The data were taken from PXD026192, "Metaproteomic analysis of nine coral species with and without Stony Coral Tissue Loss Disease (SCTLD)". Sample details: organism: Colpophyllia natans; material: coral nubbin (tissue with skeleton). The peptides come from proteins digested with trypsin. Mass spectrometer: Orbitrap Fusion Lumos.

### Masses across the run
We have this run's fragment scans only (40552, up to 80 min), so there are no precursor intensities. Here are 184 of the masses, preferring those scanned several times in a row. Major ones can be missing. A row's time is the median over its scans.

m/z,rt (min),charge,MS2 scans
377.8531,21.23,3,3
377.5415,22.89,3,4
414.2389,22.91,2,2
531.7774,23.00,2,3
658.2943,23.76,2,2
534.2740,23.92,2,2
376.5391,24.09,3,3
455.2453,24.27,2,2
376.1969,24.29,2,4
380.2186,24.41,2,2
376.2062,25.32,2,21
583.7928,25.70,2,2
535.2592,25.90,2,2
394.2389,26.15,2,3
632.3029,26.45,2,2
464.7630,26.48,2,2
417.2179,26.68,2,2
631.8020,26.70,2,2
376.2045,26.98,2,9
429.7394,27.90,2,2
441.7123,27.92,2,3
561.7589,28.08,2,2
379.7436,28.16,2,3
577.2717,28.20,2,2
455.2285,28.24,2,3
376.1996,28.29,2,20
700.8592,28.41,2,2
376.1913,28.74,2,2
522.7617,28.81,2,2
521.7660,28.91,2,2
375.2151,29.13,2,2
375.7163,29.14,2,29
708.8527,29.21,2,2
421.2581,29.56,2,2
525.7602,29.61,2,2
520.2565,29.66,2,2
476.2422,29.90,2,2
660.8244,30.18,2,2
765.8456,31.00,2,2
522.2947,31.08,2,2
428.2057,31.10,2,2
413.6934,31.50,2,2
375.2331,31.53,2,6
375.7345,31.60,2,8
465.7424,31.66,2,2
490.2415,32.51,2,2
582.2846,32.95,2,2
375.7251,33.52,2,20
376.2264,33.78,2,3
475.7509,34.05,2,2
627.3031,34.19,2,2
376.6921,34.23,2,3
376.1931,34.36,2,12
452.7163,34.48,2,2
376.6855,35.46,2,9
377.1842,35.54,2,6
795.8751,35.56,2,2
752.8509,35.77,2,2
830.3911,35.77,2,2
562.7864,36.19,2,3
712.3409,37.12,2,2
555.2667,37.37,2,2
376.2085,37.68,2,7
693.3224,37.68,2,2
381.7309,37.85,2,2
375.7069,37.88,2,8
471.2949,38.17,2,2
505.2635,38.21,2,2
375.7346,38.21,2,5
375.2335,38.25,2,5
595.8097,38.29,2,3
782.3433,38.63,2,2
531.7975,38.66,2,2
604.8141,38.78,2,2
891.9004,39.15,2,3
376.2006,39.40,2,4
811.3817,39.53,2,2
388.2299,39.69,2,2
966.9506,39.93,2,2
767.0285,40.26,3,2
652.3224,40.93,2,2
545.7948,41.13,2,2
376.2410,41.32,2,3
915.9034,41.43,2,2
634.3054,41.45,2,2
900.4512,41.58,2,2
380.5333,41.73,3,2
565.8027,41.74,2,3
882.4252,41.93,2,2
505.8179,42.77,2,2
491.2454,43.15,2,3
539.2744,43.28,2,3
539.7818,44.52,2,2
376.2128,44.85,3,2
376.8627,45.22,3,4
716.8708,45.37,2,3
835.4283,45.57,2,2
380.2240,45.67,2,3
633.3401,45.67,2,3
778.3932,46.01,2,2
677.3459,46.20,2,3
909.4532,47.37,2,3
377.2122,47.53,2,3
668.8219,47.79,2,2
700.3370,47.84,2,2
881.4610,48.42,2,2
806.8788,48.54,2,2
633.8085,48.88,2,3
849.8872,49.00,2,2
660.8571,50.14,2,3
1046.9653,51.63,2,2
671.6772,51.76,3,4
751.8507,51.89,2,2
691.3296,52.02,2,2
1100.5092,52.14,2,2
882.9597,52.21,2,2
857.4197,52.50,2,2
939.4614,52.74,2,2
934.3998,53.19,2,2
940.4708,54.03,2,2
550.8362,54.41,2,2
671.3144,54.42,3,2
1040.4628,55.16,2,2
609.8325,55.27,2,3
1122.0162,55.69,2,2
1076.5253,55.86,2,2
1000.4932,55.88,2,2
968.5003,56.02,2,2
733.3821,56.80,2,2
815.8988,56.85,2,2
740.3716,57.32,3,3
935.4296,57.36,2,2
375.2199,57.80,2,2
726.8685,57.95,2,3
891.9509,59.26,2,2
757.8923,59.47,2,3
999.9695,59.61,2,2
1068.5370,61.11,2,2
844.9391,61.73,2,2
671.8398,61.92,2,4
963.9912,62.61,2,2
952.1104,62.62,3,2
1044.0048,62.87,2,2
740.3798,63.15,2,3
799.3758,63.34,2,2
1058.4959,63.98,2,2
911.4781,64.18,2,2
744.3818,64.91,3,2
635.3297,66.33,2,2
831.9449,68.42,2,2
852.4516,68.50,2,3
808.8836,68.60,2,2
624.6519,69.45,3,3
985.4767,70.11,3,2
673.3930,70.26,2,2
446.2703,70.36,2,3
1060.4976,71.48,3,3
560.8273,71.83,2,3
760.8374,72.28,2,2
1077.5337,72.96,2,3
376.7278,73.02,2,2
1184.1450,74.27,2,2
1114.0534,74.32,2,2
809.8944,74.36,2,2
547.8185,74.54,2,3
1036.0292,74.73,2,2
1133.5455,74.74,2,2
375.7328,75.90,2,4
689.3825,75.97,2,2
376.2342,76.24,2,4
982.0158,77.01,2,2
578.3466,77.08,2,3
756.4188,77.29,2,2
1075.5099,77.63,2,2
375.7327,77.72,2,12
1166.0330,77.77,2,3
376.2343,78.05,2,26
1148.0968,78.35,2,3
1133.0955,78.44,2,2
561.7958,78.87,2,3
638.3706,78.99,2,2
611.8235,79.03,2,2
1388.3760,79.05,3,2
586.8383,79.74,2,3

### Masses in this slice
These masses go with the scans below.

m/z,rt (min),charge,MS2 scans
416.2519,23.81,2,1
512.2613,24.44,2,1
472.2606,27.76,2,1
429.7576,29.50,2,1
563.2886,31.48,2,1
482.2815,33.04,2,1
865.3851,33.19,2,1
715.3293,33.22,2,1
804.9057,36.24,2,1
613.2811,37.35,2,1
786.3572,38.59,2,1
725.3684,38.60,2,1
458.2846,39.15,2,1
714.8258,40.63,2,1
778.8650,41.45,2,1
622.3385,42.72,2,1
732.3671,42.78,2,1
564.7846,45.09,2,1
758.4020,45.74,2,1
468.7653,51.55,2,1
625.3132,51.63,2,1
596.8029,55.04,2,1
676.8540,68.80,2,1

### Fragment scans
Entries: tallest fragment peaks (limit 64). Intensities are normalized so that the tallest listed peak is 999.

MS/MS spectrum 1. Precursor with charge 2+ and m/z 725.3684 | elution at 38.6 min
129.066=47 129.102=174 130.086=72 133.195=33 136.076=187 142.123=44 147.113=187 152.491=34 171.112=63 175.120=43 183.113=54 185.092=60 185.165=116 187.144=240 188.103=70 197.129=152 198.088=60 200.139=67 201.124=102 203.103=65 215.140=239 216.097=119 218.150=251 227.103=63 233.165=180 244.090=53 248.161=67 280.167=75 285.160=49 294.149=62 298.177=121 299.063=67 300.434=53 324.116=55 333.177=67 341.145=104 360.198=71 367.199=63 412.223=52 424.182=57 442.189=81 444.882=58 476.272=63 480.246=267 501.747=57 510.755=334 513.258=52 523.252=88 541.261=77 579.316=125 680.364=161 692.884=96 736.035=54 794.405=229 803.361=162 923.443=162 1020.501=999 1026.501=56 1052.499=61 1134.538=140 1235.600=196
Annotated peaks:
y9: 1020.501
y9^2: 510.755
y4: 480.246
y2: 218.150
a2: 187.144
b2: 215.140
y7: 794.405
y11: 1235.600
y1: 147.113
y1-H2O: 129.102
y8: 923.443
y6: 680.364
b2-H2O: 197.129
y10: 1134.538
y5: 579.316
b3-H2O: 298.177
int. TN: 216.097
int. NPE: 341.145
y2-NH3: 201.124
int. PENTV: 541.261
y1-NH3: 130.086
int. TN-CO: 188.103
y3: 333.177
y2-H2O: 200.139
int. TT: 203.103
int. PE: 227.103
int. TT-H2O: 185.092
int. TN-H2O: 198.088
y9-H2O^2: 501.747
b4-H2O: 412.223
Sequence: LTTNPENTVFDAK
Match probability: 0.99

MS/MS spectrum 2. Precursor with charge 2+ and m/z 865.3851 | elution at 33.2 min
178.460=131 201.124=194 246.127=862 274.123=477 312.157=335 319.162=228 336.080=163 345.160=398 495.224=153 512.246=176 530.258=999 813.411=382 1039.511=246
Annotated peaks:
y5: 530.258
a2: 246.127
b2: 274.123
b3: 345.160
y8: 813.411
y10: 1039.511
y3: 319.162
Sequence: C(cam)IAADC(cam)PEPSVPNN(deam)GK
Match probability: 0.75
Runners-up: C(cam)IAADC(cam)PEPSVPN(deam)NGK (confidence 0.05)
Same sequence; the site is what is uncertain.

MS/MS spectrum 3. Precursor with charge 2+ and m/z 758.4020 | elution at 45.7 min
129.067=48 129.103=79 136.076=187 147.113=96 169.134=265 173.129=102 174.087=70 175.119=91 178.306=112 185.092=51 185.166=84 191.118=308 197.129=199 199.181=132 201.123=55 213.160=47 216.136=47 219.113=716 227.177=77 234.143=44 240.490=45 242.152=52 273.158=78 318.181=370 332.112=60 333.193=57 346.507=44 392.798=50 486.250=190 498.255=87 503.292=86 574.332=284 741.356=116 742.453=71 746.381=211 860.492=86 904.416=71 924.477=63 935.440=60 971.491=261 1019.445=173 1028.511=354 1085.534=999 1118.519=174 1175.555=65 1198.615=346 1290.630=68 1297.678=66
Annotated peaks:
y12: 1085.534
b2: 219.113
b3: 318.181
y11: 1028.511
y13: 1198.615
a2: 191.118
y6: 574.332
y10: 971.491
y8: 746.381
y10^2: 486.250
y1: 175.119
y5: 503.292
int. VI-CO: 185.166
y14: 1297.678
y3: 333.193
int. AGL: 242.152
int. AG: 129.067
int. VI: 213.160
Sequence: AFVIGGPQGDAGLTGR
Match probability: 0.99

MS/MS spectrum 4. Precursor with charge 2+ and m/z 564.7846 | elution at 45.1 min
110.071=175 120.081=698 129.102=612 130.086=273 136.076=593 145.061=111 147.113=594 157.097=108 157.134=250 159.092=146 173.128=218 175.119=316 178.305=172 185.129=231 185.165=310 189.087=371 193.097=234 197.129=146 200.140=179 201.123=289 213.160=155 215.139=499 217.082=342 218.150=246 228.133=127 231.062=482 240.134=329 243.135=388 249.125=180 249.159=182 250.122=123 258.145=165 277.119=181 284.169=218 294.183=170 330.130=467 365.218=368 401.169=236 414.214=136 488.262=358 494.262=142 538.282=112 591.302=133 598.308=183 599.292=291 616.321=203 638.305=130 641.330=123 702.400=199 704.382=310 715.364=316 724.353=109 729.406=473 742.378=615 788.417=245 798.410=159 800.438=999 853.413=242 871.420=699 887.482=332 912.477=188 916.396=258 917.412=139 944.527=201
Annotated peaks:
y7: 871.420
imm. F: 120.081
y6: 742.378
y1-H2O: 129.102
y1: 147.113
y3: 365.218
b3-H2O: 240.134
y2-NH3: 201.123
y1-NH3: 130.086
y2: 218.150
y7-H2O: 853.413
y2-H2O: 200.140
b3: 258.145
y4: 494.262
y5: 641.330
b2: 145.061
Sequence: GSIETFEFAK
Match probability: 0.99

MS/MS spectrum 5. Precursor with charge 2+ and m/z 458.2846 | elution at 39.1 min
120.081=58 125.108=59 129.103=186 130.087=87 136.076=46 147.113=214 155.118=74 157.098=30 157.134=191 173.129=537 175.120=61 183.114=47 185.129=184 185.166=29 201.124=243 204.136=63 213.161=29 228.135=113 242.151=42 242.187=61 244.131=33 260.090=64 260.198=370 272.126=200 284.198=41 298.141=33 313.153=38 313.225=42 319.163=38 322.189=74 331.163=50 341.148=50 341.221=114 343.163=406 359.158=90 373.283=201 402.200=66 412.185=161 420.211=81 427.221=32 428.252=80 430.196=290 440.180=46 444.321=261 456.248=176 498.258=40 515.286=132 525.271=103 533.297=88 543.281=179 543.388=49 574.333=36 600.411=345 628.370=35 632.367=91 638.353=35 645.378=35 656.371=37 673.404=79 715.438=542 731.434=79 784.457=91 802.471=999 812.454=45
Annotated peaks:
y8: 802.471
y7: 715.438
a2: 173.129
int. DGVA: 343.163
y2: 260.198
y6: 600.411
y4: 444.321
b2: 201.124
y1: 147.113
y3: 373.283
int. DGV: 272.126
int. AI-CO: 157.134
y1-H2O: 129.103
int. AI: 185.129
b6: 543.281
a6: 515.286
int. GVAI: 341.221
int. GVA: 228.135
b6-H2O: 525.271
y8-H2O: 784.457
int. SDGV: 359.158
y1-NH3: 130.087
int. SDG: 260.090
y2-H2O: 242.187
y5: 543.388
b2-H2O: 183.114
int. VAI: 284.198
b7: 656.371
a7: 628.370
b7-H2O: 638.353
b3-H2O: 298.141
int. GV: 157.098
Sequence: LSDGVAILK
Match probability: 0.90

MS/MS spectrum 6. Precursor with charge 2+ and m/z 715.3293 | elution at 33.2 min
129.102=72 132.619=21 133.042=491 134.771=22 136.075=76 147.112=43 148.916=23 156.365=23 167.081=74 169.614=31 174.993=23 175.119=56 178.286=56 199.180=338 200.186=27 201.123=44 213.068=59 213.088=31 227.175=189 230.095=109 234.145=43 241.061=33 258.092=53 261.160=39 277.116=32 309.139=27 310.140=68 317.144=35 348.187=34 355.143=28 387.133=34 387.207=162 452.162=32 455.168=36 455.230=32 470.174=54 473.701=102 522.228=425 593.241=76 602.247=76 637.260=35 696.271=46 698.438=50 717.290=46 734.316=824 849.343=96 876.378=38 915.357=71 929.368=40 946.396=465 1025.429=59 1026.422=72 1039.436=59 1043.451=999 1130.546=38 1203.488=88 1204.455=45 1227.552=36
Annotated peaks:
y9: 1043.451
y6: 734.316
imm. C(cam): 133.042
y8: 946.396
y9^2: 522.228
a2: 199.180
b2: 227.175
b3: 387.207
int. C(cam)P-CO: 230.095
y8^2: 473.701
y7: 849.343
y10: 1203.488
y10-H2O^2: 593.241
y10^2: 602.247
y1-H2O: 129.102
y9-NH3: 1026.422
int. PPD: 310.140
y9-H2O: 1025.429
int. C(cam)PPD: 470.174
int. C(cam)P: 258.092
int. PPDPC(cam)E: 696.271
y6-NH3: 717.290
y1: 147.112
y2: 234.145
y8-NH3: 929.368
y5: 637.260
int. PC(cam)E: 387.133
y3: 348.187
int. PD: 213.088
int. C(cam)PP: 355.143
Sequence: LIC(cam)PPDPC(cam)ENSK
Match probability: 0.99

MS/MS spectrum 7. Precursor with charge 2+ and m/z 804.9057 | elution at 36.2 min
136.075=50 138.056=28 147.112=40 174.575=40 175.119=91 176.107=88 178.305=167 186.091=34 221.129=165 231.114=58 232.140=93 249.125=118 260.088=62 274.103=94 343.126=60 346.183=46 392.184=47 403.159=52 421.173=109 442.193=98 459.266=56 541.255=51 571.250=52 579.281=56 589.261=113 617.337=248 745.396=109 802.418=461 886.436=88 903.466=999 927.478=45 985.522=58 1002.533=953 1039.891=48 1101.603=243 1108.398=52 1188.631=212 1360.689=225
Annotated peaks:
y9: 903.466
y10: 1002.533
y8: 802.418
y6: 617.337
y11: 1101.603
y14: 1360.689
y12: 1188.631
a2: 221.129
b2: 249.125
b6-H2O: 589.261
b4: 421.173
y7: 745.396
int. TGD: 274.103
y2: 232.140
y1: 175.119
y9-NH3: 886.436
int. GDS: 260.088
b2-H2O: 231.114
y4: 459.266
b4-H2O: 403.159
y3: 346.183
Sequence: FTGDSVVTGQGTINGR
Match probability: 0.99

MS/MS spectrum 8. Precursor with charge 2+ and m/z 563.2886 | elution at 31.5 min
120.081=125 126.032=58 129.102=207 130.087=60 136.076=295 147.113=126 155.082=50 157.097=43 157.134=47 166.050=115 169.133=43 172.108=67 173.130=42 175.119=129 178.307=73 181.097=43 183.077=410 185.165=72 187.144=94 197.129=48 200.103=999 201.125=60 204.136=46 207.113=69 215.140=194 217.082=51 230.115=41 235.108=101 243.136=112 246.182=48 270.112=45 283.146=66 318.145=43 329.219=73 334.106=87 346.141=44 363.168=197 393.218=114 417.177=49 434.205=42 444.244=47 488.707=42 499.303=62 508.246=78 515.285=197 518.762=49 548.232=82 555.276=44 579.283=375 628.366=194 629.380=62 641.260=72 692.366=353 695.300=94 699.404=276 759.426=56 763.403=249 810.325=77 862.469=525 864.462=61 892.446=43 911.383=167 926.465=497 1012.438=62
Annotated peaks:
b2: 200.103
y8-CH4SO: 862.469
y8: 926.465
b2-NH3: 183.077
y5: 579.283
y6: 692.366
imm. Y: 136.076
y7-CH4SO: 699.404
y7: 763.403
y1-H2O: 129.102
b3: 363.168
y5-CH4SO: 515.285
y6-CH4SO: 628.366
y1: 147.113
y3: 393.218
int. YA: 235.108
int. ADM(ox): 334.106
y4: 508.246
y3-CH4SO: 329.219
int. YA-CO: 207.113
a2: 172.108
y1-NH3: 130.087
y9-H2O^2: 518.762
b4-NH3: 417.177
y2: 246.182
y4-CH4SO: 444.244
b3-NH3: 346.141
b4: 434.205
Sequence: AQYAIADM(ox)VK
Match probability: 0.99

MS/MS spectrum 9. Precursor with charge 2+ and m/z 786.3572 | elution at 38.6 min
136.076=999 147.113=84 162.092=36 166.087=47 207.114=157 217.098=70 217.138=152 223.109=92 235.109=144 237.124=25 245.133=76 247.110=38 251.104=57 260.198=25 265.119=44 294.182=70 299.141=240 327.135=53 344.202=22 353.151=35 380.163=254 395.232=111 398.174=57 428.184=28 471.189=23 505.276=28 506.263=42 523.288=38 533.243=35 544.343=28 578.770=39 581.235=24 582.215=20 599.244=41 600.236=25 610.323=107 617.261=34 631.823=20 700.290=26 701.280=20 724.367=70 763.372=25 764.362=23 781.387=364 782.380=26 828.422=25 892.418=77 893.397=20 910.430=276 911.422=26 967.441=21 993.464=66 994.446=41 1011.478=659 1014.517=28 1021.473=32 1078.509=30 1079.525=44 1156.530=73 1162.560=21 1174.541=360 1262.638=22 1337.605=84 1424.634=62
Annotated peaks:
imm. Y: 136.076
y9: 1011.478
y7: 781.387
y10: 1174.541
y8: 910.430
b3-H2O: 380.163
int. YY-CO: 299.141
a2: 207.114
b2: 235.109
y3: 395.232
y5: 610.323
int. SY-CO: 223.109
y11: 1337.605
y1: 147.113
y8-H2O: 892.418
y10-H2O: 1156.530
b2-H2O: 217.098
y2: 294.182
y6: 724.367
y9-H2O: 993.464
y12: 1424.634
b3: 398.174
int. SY: 251.104
int. YY: 327.135
int. YT: 265.119
y4-NH3: 506.263
y9-NH3: 994.446
y10-H2O^2: 578.770
int. YT-H2O: 247.110
y4: 523.288
int. YYT: 428.184
y4-H2O: 505.276
y7-H2O: 763.372
int. YT-CO: 237.124
y7-NH3: 764.362
y8-NH3: 893.397
Sequence: FSYYTEGNSQTFK
Match probability: 0.99

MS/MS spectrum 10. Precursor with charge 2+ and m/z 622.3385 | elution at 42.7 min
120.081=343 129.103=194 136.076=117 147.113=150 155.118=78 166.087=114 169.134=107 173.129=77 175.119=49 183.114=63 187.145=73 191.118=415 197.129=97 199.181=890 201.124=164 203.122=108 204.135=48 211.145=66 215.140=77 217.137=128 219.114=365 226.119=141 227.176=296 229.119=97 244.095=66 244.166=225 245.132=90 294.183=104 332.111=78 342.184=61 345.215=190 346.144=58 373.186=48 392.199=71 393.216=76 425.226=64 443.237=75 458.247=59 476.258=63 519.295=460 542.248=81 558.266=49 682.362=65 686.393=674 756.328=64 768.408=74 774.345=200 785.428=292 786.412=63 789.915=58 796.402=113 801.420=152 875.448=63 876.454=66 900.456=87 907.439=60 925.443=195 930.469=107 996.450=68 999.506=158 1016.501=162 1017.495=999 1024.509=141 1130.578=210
Annotated peaks:
y9: 1017.495
a2: 199.181
y6: 686.393
b2: 227.176
y2: 244.166
y10: 1130.578
y1-H2O: 129.103
y3: 345.215
int. LS: 201.124
y7: 801.420
y1: 147.113
int. LM-CO: 217.137
y8: 930.469
int. LM: 245.132
int. SED: 332.111
int. LS-CO: 173.129
int. PLMT: 443.237
int. PL: 211.145
y4: 476.258
int. LS-H2O: 183.114
int. PLM: 342.184
y4-H2O: 458.247
Sequence: ILSEDPLMTPK
Match probability: 0.99

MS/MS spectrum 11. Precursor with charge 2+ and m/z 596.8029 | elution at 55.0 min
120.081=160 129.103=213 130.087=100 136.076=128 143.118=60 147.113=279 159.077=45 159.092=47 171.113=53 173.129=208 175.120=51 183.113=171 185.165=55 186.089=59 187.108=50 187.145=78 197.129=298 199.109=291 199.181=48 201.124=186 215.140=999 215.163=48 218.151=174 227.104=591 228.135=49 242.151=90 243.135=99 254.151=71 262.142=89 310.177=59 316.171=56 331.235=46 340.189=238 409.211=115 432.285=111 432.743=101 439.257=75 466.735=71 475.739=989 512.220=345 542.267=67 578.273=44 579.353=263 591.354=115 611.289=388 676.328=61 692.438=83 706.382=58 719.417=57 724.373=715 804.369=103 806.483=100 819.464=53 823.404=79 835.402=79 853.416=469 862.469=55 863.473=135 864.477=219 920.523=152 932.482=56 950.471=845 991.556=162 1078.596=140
Annotated peaks:
a2: 215.140
y8^2: 475.739
y8: 950.471
y6: 724.373
int. PE: 227.104
y7: 853.416
y5: 611.289
y4: 512.220
int. PE-CO: 199.109
y1: 147.113
b3: 340.189
y1-H2O: 129.103
imm. F: 120.081
y3: 409.211
y1-NH3: 130.087
b2: 243.135
y2: 262.142
y7-H2O: 835.402
int. PEIV: 439.257
y8-H2O^2: 466.735
int. PEIVC: 542.267
int. IVC: 316.171
Sequence: EIPEIVCFDK
Match probability: 0.99

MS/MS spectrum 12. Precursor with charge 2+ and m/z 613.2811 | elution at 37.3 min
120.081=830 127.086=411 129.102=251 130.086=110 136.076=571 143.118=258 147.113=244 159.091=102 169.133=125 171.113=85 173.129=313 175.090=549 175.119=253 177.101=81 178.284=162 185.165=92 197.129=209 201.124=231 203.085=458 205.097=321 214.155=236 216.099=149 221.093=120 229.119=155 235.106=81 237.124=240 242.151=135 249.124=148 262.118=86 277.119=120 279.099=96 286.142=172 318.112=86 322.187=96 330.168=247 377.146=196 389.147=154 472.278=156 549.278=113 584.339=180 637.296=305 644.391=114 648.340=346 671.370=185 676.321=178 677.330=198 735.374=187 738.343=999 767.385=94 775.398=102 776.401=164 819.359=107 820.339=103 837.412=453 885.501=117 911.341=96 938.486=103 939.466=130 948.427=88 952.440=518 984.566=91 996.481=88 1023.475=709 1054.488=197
Annotated peaks:
y6: 738.343
imm. F: 120.081
y9: 1023.475
a2: 175.090
y8: 952.440
b2: 203.085
y7: 837.412
y5: 637.296
y1: 175.119
int. ADV: 286.142
b4: 389.147
y2: 322.187
int. MAD: 318.112
Sequence: AMADVTGEEFR
Match probability: 0.99

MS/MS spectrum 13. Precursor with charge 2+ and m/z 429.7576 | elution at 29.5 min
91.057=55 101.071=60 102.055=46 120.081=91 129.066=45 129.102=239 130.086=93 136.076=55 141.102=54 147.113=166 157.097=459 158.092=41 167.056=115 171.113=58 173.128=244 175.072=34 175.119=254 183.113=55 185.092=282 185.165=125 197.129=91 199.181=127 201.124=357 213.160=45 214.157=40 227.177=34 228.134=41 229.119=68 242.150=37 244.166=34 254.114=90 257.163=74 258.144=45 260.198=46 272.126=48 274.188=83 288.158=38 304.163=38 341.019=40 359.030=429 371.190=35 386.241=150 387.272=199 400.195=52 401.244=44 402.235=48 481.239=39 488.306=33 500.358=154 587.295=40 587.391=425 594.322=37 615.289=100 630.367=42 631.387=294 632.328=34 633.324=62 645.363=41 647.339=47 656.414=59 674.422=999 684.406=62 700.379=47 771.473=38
Annotated peaks:
y6: 674.422
a2: 157.097
y5: 587.391
int. SI: 201.124
b2: 185.092
y1: 175.119
int. SI-CO: 173.128
y3: 387.272
y4: 500.358
y7^2: 386.241
int. IV-CO: 185.165
b3-H2O: 254.114
b7: 684.406
y6-H2O: 656.414
int. SI-H2O: 183.113
b3: 272.126
int. IV: 213.160
y1-NH3: 158.092
int. SSI: 288.158
y7: 771.473
int. SS: 175.072
Sequence: SPSSIVIR
Match probability: 0.90

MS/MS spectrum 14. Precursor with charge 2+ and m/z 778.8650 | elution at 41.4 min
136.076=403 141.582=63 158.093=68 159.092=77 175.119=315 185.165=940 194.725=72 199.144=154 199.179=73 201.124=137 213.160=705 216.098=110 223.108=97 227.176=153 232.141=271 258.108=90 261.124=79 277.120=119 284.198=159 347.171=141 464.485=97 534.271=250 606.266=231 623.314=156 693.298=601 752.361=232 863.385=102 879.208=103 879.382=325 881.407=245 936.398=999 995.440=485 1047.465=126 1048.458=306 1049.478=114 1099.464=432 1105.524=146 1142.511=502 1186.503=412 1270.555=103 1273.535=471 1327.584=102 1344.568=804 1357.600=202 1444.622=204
Annotated peaks:
y8: 936.398
a2: 185.165
y12: 1344.568
b2: 213.160
y6: 693.298
y11: 1273.535
y9: 1099.464
y10: 1186.503
imm. Y: 136.076
y7: 879.382
y1: 175.119
y5: 606.266
b3: 284.198
imm. W: 159.092
y1-NH3: 158.093
Sequence: LVASSYGWSGNMER
Match probability: 0.99

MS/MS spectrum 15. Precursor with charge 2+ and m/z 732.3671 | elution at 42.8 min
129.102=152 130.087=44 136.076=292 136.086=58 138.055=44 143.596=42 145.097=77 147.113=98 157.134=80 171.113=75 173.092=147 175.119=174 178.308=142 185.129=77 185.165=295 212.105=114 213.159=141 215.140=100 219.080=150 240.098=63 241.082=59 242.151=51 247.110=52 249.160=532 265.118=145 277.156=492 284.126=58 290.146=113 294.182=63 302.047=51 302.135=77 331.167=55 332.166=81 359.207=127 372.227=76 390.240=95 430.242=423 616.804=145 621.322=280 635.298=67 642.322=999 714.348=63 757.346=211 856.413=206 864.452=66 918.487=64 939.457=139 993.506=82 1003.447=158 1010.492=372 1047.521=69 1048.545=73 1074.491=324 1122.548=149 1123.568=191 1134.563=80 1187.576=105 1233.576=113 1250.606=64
Annotated peaks:
y6: 642.322
a2: 249.160
b2: 277.156
y4: 430.242
y10-CH4SO: 1010.492
y10: 1074.491
imm. Y: 136.076
y7: 757.346
y8: 856.413
y1: 175.119
y9: 1003.447
int. AM(ox): 219.080
y9-CH4SO: 939.457
y3: 359.207
y11: 1187.576
b3: 390.240
int. IAM(ox): 332.166
int. IA-CO: 157.134
int. IA: 185.129
b3-H2O: 372.227
int. PDA: 284.126
int. M(ox)V: 247.110
Sequence: YLIAM(ox)VDPDAPSR
Match probability: 0.99

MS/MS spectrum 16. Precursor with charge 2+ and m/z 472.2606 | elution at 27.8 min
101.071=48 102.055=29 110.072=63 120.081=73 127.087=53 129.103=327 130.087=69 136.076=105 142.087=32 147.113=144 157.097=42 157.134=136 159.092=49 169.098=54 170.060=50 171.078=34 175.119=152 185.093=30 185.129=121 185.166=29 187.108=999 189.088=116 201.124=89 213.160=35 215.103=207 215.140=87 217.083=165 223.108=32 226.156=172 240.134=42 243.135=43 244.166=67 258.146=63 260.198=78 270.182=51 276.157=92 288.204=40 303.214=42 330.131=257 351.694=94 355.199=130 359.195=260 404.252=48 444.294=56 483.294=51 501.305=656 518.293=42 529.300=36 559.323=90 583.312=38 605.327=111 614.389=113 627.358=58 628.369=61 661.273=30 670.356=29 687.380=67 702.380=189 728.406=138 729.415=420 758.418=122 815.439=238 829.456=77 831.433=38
Annotated peaks:
a2: 187.108
y4: 501.305
y6: 729.415
y1-H2O: 129.103
b3: 330.131
b2: 215.103
int. PK: 226.156
y1: 147.113
int. PKE: 355.199
y5: 614.389
y2: 276.157
y1-NH3: 130.087
y2-H2O: 258.146
y4-H2O: 483.294
y3: 404.252
imm. E: 102.055
Sequence: DVDIPKEK
Match probability: 0.98

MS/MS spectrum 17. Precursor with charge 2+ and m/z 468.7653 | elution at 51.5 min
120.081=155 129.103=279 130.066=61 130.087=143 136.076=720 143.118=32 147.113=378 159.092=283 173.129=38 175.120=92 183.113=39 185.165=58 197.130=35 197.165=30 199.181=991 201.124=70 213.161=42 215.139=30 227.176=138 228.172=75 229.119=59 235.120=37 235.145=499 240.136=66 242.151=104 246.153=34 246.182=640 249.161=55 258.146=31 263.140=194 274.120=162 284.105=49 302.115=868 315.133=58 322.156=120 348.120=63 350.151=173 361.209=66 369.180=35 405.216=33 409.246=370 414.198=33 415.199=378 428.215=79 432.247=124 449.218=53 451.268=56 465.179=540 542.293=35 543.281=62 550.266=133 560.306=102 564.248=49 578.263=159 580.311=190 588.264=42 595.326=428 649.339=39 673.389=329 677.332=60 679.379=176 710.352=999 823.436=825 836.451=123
Annotated peaks:
y5: 710.352
a2: 199.181
int. DW: 302.115
y6: 823.436
imm. Y: 136.076
y2: 246.182
int. DWY: 465.179
int. YV-CO: 235.145
y4: 595.326
int. LDW: 415.199
y1: 147.113
y3: 409.246
imm. W: 159.092
y1-H2O: 129.103
int. YV: 263.140
int. WY: 350.151
int. DW-CO: 274.120
int. LDWY: 578.263
y1-NH3: 130.087
b2: 227.176
int. WY-CO: 322.156
y2-H2O: 228.172
int. LD-CO: 201.124
int. LD: 229.119
int. WYV: 449.218
int. DWYV: 564.248
Sequence: ILDWYVK
Match probability: 0.99

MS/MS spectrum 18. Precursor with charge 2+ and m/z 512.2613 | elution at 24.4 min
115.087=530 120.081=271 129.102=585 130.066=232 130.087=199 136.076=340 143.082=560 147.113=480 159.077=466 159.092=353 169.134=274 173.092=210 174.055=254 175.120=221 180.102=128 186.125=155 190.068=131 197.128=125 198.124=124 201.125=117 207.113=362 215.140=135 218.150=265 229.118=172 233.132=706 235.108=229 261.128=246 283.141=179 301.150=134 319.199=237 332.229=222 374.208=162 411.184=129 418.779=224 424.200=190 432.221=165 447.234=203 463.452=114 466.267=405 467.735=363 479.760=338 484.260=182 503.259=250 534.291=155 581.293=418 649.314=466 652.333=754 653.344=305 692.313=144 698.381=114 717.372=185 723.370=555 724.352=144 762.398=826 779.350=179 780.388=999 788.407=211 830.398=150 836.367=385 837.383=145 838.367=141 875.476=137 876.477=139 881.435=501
Annotated peaks:
y8: 780.388
y6: 652.333
y1-H2O: 129.102
b2: 143.082
y7: 723.370
a2: 115.087
y9: 881.435
y1: 147.113
int. TG: 159.077
y5: 581.293
y4: 466.267
y10-H2O^2: 467.735
imm. F: 120.081
y2: 218.150
parent-H2O^2: 503.259
y3: 319.199
int. AT: 173.092
y1-NH3: 130.087
b4-H2O: 283.141
y9-H2O^2: 432.221
b4: 301.150
y2-NH3: 201.125
Sequence: AATGAADFTAK
Match probability: 0.99

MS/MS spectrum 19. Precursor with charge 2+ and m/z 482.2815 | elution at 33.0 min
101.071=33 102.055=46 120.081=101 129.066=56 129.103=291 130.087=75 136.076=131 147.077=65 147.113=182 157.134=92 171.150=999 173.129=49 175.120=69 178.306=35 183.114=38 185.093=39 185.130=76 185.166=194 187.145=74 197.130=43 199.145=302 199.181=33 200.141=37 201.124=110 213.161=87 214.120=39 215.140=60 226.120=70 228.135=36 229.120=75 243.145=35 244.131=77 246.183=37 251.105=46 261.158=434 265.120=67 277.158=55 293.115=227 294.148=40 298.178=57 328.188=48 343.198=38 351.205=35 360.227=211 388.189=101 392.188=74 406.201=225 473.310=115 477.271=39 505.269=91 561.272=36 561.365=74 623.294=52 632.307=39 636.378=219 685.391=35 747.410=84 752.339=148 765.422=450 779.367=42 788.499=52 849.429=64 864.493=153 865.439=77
Annotated peaks:
a2: 171.150
y6: 765.422
y2: 261.158
b2: 199.145
y1-H2O: 129.103
int. EY: 293.115
int. EYL: 406.201
y5: 636.378
y3: 360.227
int. LV-CO: 185.166
y1: 147.113
y7: 864.493
imm. Y: 136.076
y4: 473.310
int. VE-CO: 201.124
int. EYL-H2O: 388.189
int. VEYL: 505.269
int. LV: 213.161
y6-H2O: 747.410
y2-NH3: 244.131
int. VE: 229.120
y1-NH3: 130.087
int. EY-CO: 265.120
int. YL: 277.158
b3: 328.188
imm. E: 102.055
int. VN: 214.120
y3-NH3: 343.198
y2-H2O: 243.145
b6-H2O: 685.391
Sequence: VVEYLVNK
Match probability: 0.99

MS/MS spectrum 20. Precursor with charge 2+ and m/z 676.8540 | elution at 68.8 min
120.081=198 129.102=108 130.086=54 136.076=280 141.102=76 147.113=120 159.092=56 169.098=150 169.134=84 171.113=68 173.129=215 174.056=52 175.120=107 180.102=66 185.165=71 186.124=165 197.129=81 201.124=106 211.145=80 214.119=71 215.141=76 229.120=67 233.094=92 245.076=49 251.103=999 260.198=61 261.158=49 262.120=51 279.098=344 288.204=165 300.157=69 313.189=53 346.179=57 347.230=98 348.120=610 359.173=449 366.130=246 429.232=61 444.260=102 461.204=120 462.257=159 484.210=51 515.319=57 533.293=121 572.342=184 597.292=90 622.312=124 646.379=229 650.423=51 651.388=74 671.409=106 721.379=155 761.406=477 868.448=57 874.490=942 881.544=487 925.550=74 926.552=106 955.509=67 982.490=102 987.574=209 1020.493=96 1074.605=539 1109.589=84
Annotated peaks:
a2: 251.103
y8: 874.490
b3-H2O: 348.120
y10: 1074.605
y7: 761.406
b2: 279.098
imm. Y: 136.076
b3: 366.130
y6: 646.379
int. SI-CO: 173.129
y9: 987.574
y4: 462.257
y5: 533.293
b4-H2O: 461.204
y1: 147.113
y1-H2O: 129.102
int. SI: 201.124
y3: 347.230
int. DLA: 300.157
int. LD: 229.120
y2: 260.198
y8-NH3^2: 429.232
y1-NH3: 130.086
Sequence: DYSILDLADSIK
Match probability: 0.99

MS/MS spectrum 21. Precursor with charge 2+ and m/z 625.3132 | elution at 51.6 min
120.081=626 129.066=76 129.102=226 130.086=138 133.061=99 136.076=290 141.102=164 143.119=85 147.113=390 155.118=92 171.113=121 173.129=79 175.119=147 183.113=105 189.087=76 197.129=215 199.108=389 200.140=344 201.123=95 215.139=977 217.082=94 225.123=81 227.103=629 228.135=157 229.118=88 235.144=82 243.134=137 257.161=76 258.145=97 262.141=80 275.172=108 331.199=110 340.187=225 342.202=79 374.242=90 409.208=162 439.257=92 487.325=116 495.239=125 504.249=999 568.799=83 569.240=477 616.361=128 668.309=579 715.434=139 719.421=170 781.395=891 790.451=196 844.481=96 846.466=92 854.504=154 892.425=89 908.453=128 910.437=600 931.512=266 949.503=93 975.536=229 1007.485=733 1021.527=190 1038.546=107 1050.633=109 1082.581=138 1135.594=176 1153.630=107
Against scan 11, the neutral mass is about 57.02 Da heavier. The peaks in common include that scan's b2, b3, y1, y2 and y3. Shifted by that mass: that scan's y4 to 569.240, y5 to 668.309, y6 to 781.395, y7 to 910.437, y8 to 1007.485.
Annotated peaks:
y8^2: 504.249
a2: 215.139
y6: 781.395
y8: 1007.485
int. PE: 227.103
imm. F: 120.081
y7: 910.437
y5: 668.309
y4: 569.240
y1: 147.113
int. PE-CO: 199.108
y1-H2O: 129.102
b3: 340.187
y3: 409.208
y1-NH3: 130.086
b2: 243.134
y8-H2O^2: 495.239
int. PEIV: 439.257
y7-H2O: 892.425
b2-H2O: 225.123
y2: 262.141
int. EIV: 342.202
Sequence: EIPEIVC(cam)FDK
Match probability: 0.99

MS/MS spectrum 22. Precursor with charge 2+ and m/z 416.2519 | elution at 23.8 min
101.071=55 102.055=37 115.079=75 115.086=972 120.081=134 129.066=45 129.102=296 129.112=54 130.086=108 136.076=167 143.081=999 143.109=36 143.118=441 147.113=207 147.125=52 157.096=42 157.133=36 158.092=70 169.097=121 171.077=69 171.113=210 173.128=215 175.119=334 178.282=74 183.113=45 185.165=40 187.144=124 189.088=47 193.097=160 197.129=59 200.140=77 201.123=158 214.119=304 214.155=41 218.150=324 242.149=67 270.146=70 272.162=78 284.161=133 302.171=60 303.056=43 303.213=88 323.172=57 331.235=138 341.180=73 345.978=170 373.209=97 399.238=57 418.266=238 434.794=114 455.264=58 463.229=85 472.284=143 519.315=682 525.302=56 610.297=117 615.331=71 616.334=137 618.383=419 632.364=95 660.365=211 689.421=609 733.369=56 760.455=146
Annotated peaks:
b2: 143.081
a2: 115.086
y5: 519.315
y7: 689.421
int. AV-CO: 143.118
y6: 618.383
y2: 218.150
b3: 214.119
y1-H2O: 129.102
y4: 418.266
int. AV: 171.113
y1: 147.113
y2-NH3: 201.123
y8: 760.455
y3: 331.235
int. TSL-H2O: 284.161
y1-NH3: 130.086
int. TSLA: 373.209
int. AVT: 272.162
y2-H2O: 200.140
int. TS-H2O: 171.077
int. AAV: 242.149
int. TSL: 302.171
int. TS: 189.088
Sequence: AAAVTSLAK
Match probability: 0.99

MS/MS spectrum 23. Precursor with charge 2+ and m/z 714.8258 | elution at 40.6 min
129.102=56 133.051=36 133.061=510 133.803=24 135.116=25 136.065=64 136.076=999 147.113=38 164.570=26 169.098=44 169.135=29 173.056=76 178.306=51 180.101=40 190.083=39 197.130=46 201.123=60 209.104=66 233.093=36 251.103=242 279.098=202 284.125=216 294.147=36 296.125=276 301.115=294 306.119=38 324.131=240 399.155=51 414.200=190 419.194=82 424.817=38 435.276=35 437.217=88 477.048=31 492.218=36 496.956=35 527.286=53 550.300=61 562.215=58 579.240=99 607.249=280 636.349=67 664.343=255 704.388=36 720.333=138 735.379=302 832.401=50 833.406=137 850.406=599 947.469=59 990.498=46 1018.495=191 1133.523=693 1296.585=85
Annotated peaks:
imm. Y: 136.076
b11: 1133.523
y1: 133.061
b7: 735.379
b3: 301.115
y2: 296.125
b6: 664.343
int. EPG: 284.125
y2-NH3: 279.098
b10: 1018.495
b4: 414.200
b12: 1296.585
b2: 173.056
a6: 636.349
int. HA: 209.104
b5: 527.286
int. EPGD: 399.155
a10: 990.498
int. LIHA: 435.276
Sequence: DGQLIHAEPGDYN
Match probability: 0.98

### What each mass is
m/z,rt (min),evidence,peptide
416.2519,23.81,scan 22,AAAVTSLAK
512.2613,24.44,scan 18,AATGAADFTAK
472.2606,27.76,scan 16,DVDIPKEK
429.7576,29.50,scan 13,SPSSIVIR
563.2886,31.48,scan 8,AQYAIADM(ox)VK
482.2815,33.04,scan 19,VVEYLVNK
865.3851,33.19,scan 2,C(cam)IAADC(cam)PEPSVPNN(deam)GK (site uncertain)
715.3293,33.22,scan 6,LIC(cam)PPDPC(cam)ENSK
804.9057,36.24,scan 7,FTGDSVVTGQGTINGR
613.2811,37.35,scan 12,AMADVTGEEFR
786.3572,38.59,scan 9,FSYYTEGNSQTFK
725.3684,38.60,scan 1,LTTNPENTVFDAK
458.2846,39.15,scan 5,LSDGVAILK
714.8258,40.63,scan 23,DGQLIHAEPGDYN
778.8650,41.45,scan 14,LVASSYGWSGNMER
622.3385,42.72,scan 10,ILSEDPLMTPK
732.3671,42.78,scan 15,YLIAM(ox)VDPDAPSR
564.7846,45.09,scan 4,GSIETFEFAK
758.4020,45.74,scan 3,AFVIGGPQGDAGLTGR
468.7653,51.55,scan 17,ILDWYVK
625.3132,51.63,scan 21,EIPEIVC(cam)FDK
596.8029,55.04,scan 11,EIPEIVCFDK
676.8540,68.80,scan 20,DYSILDLADSIK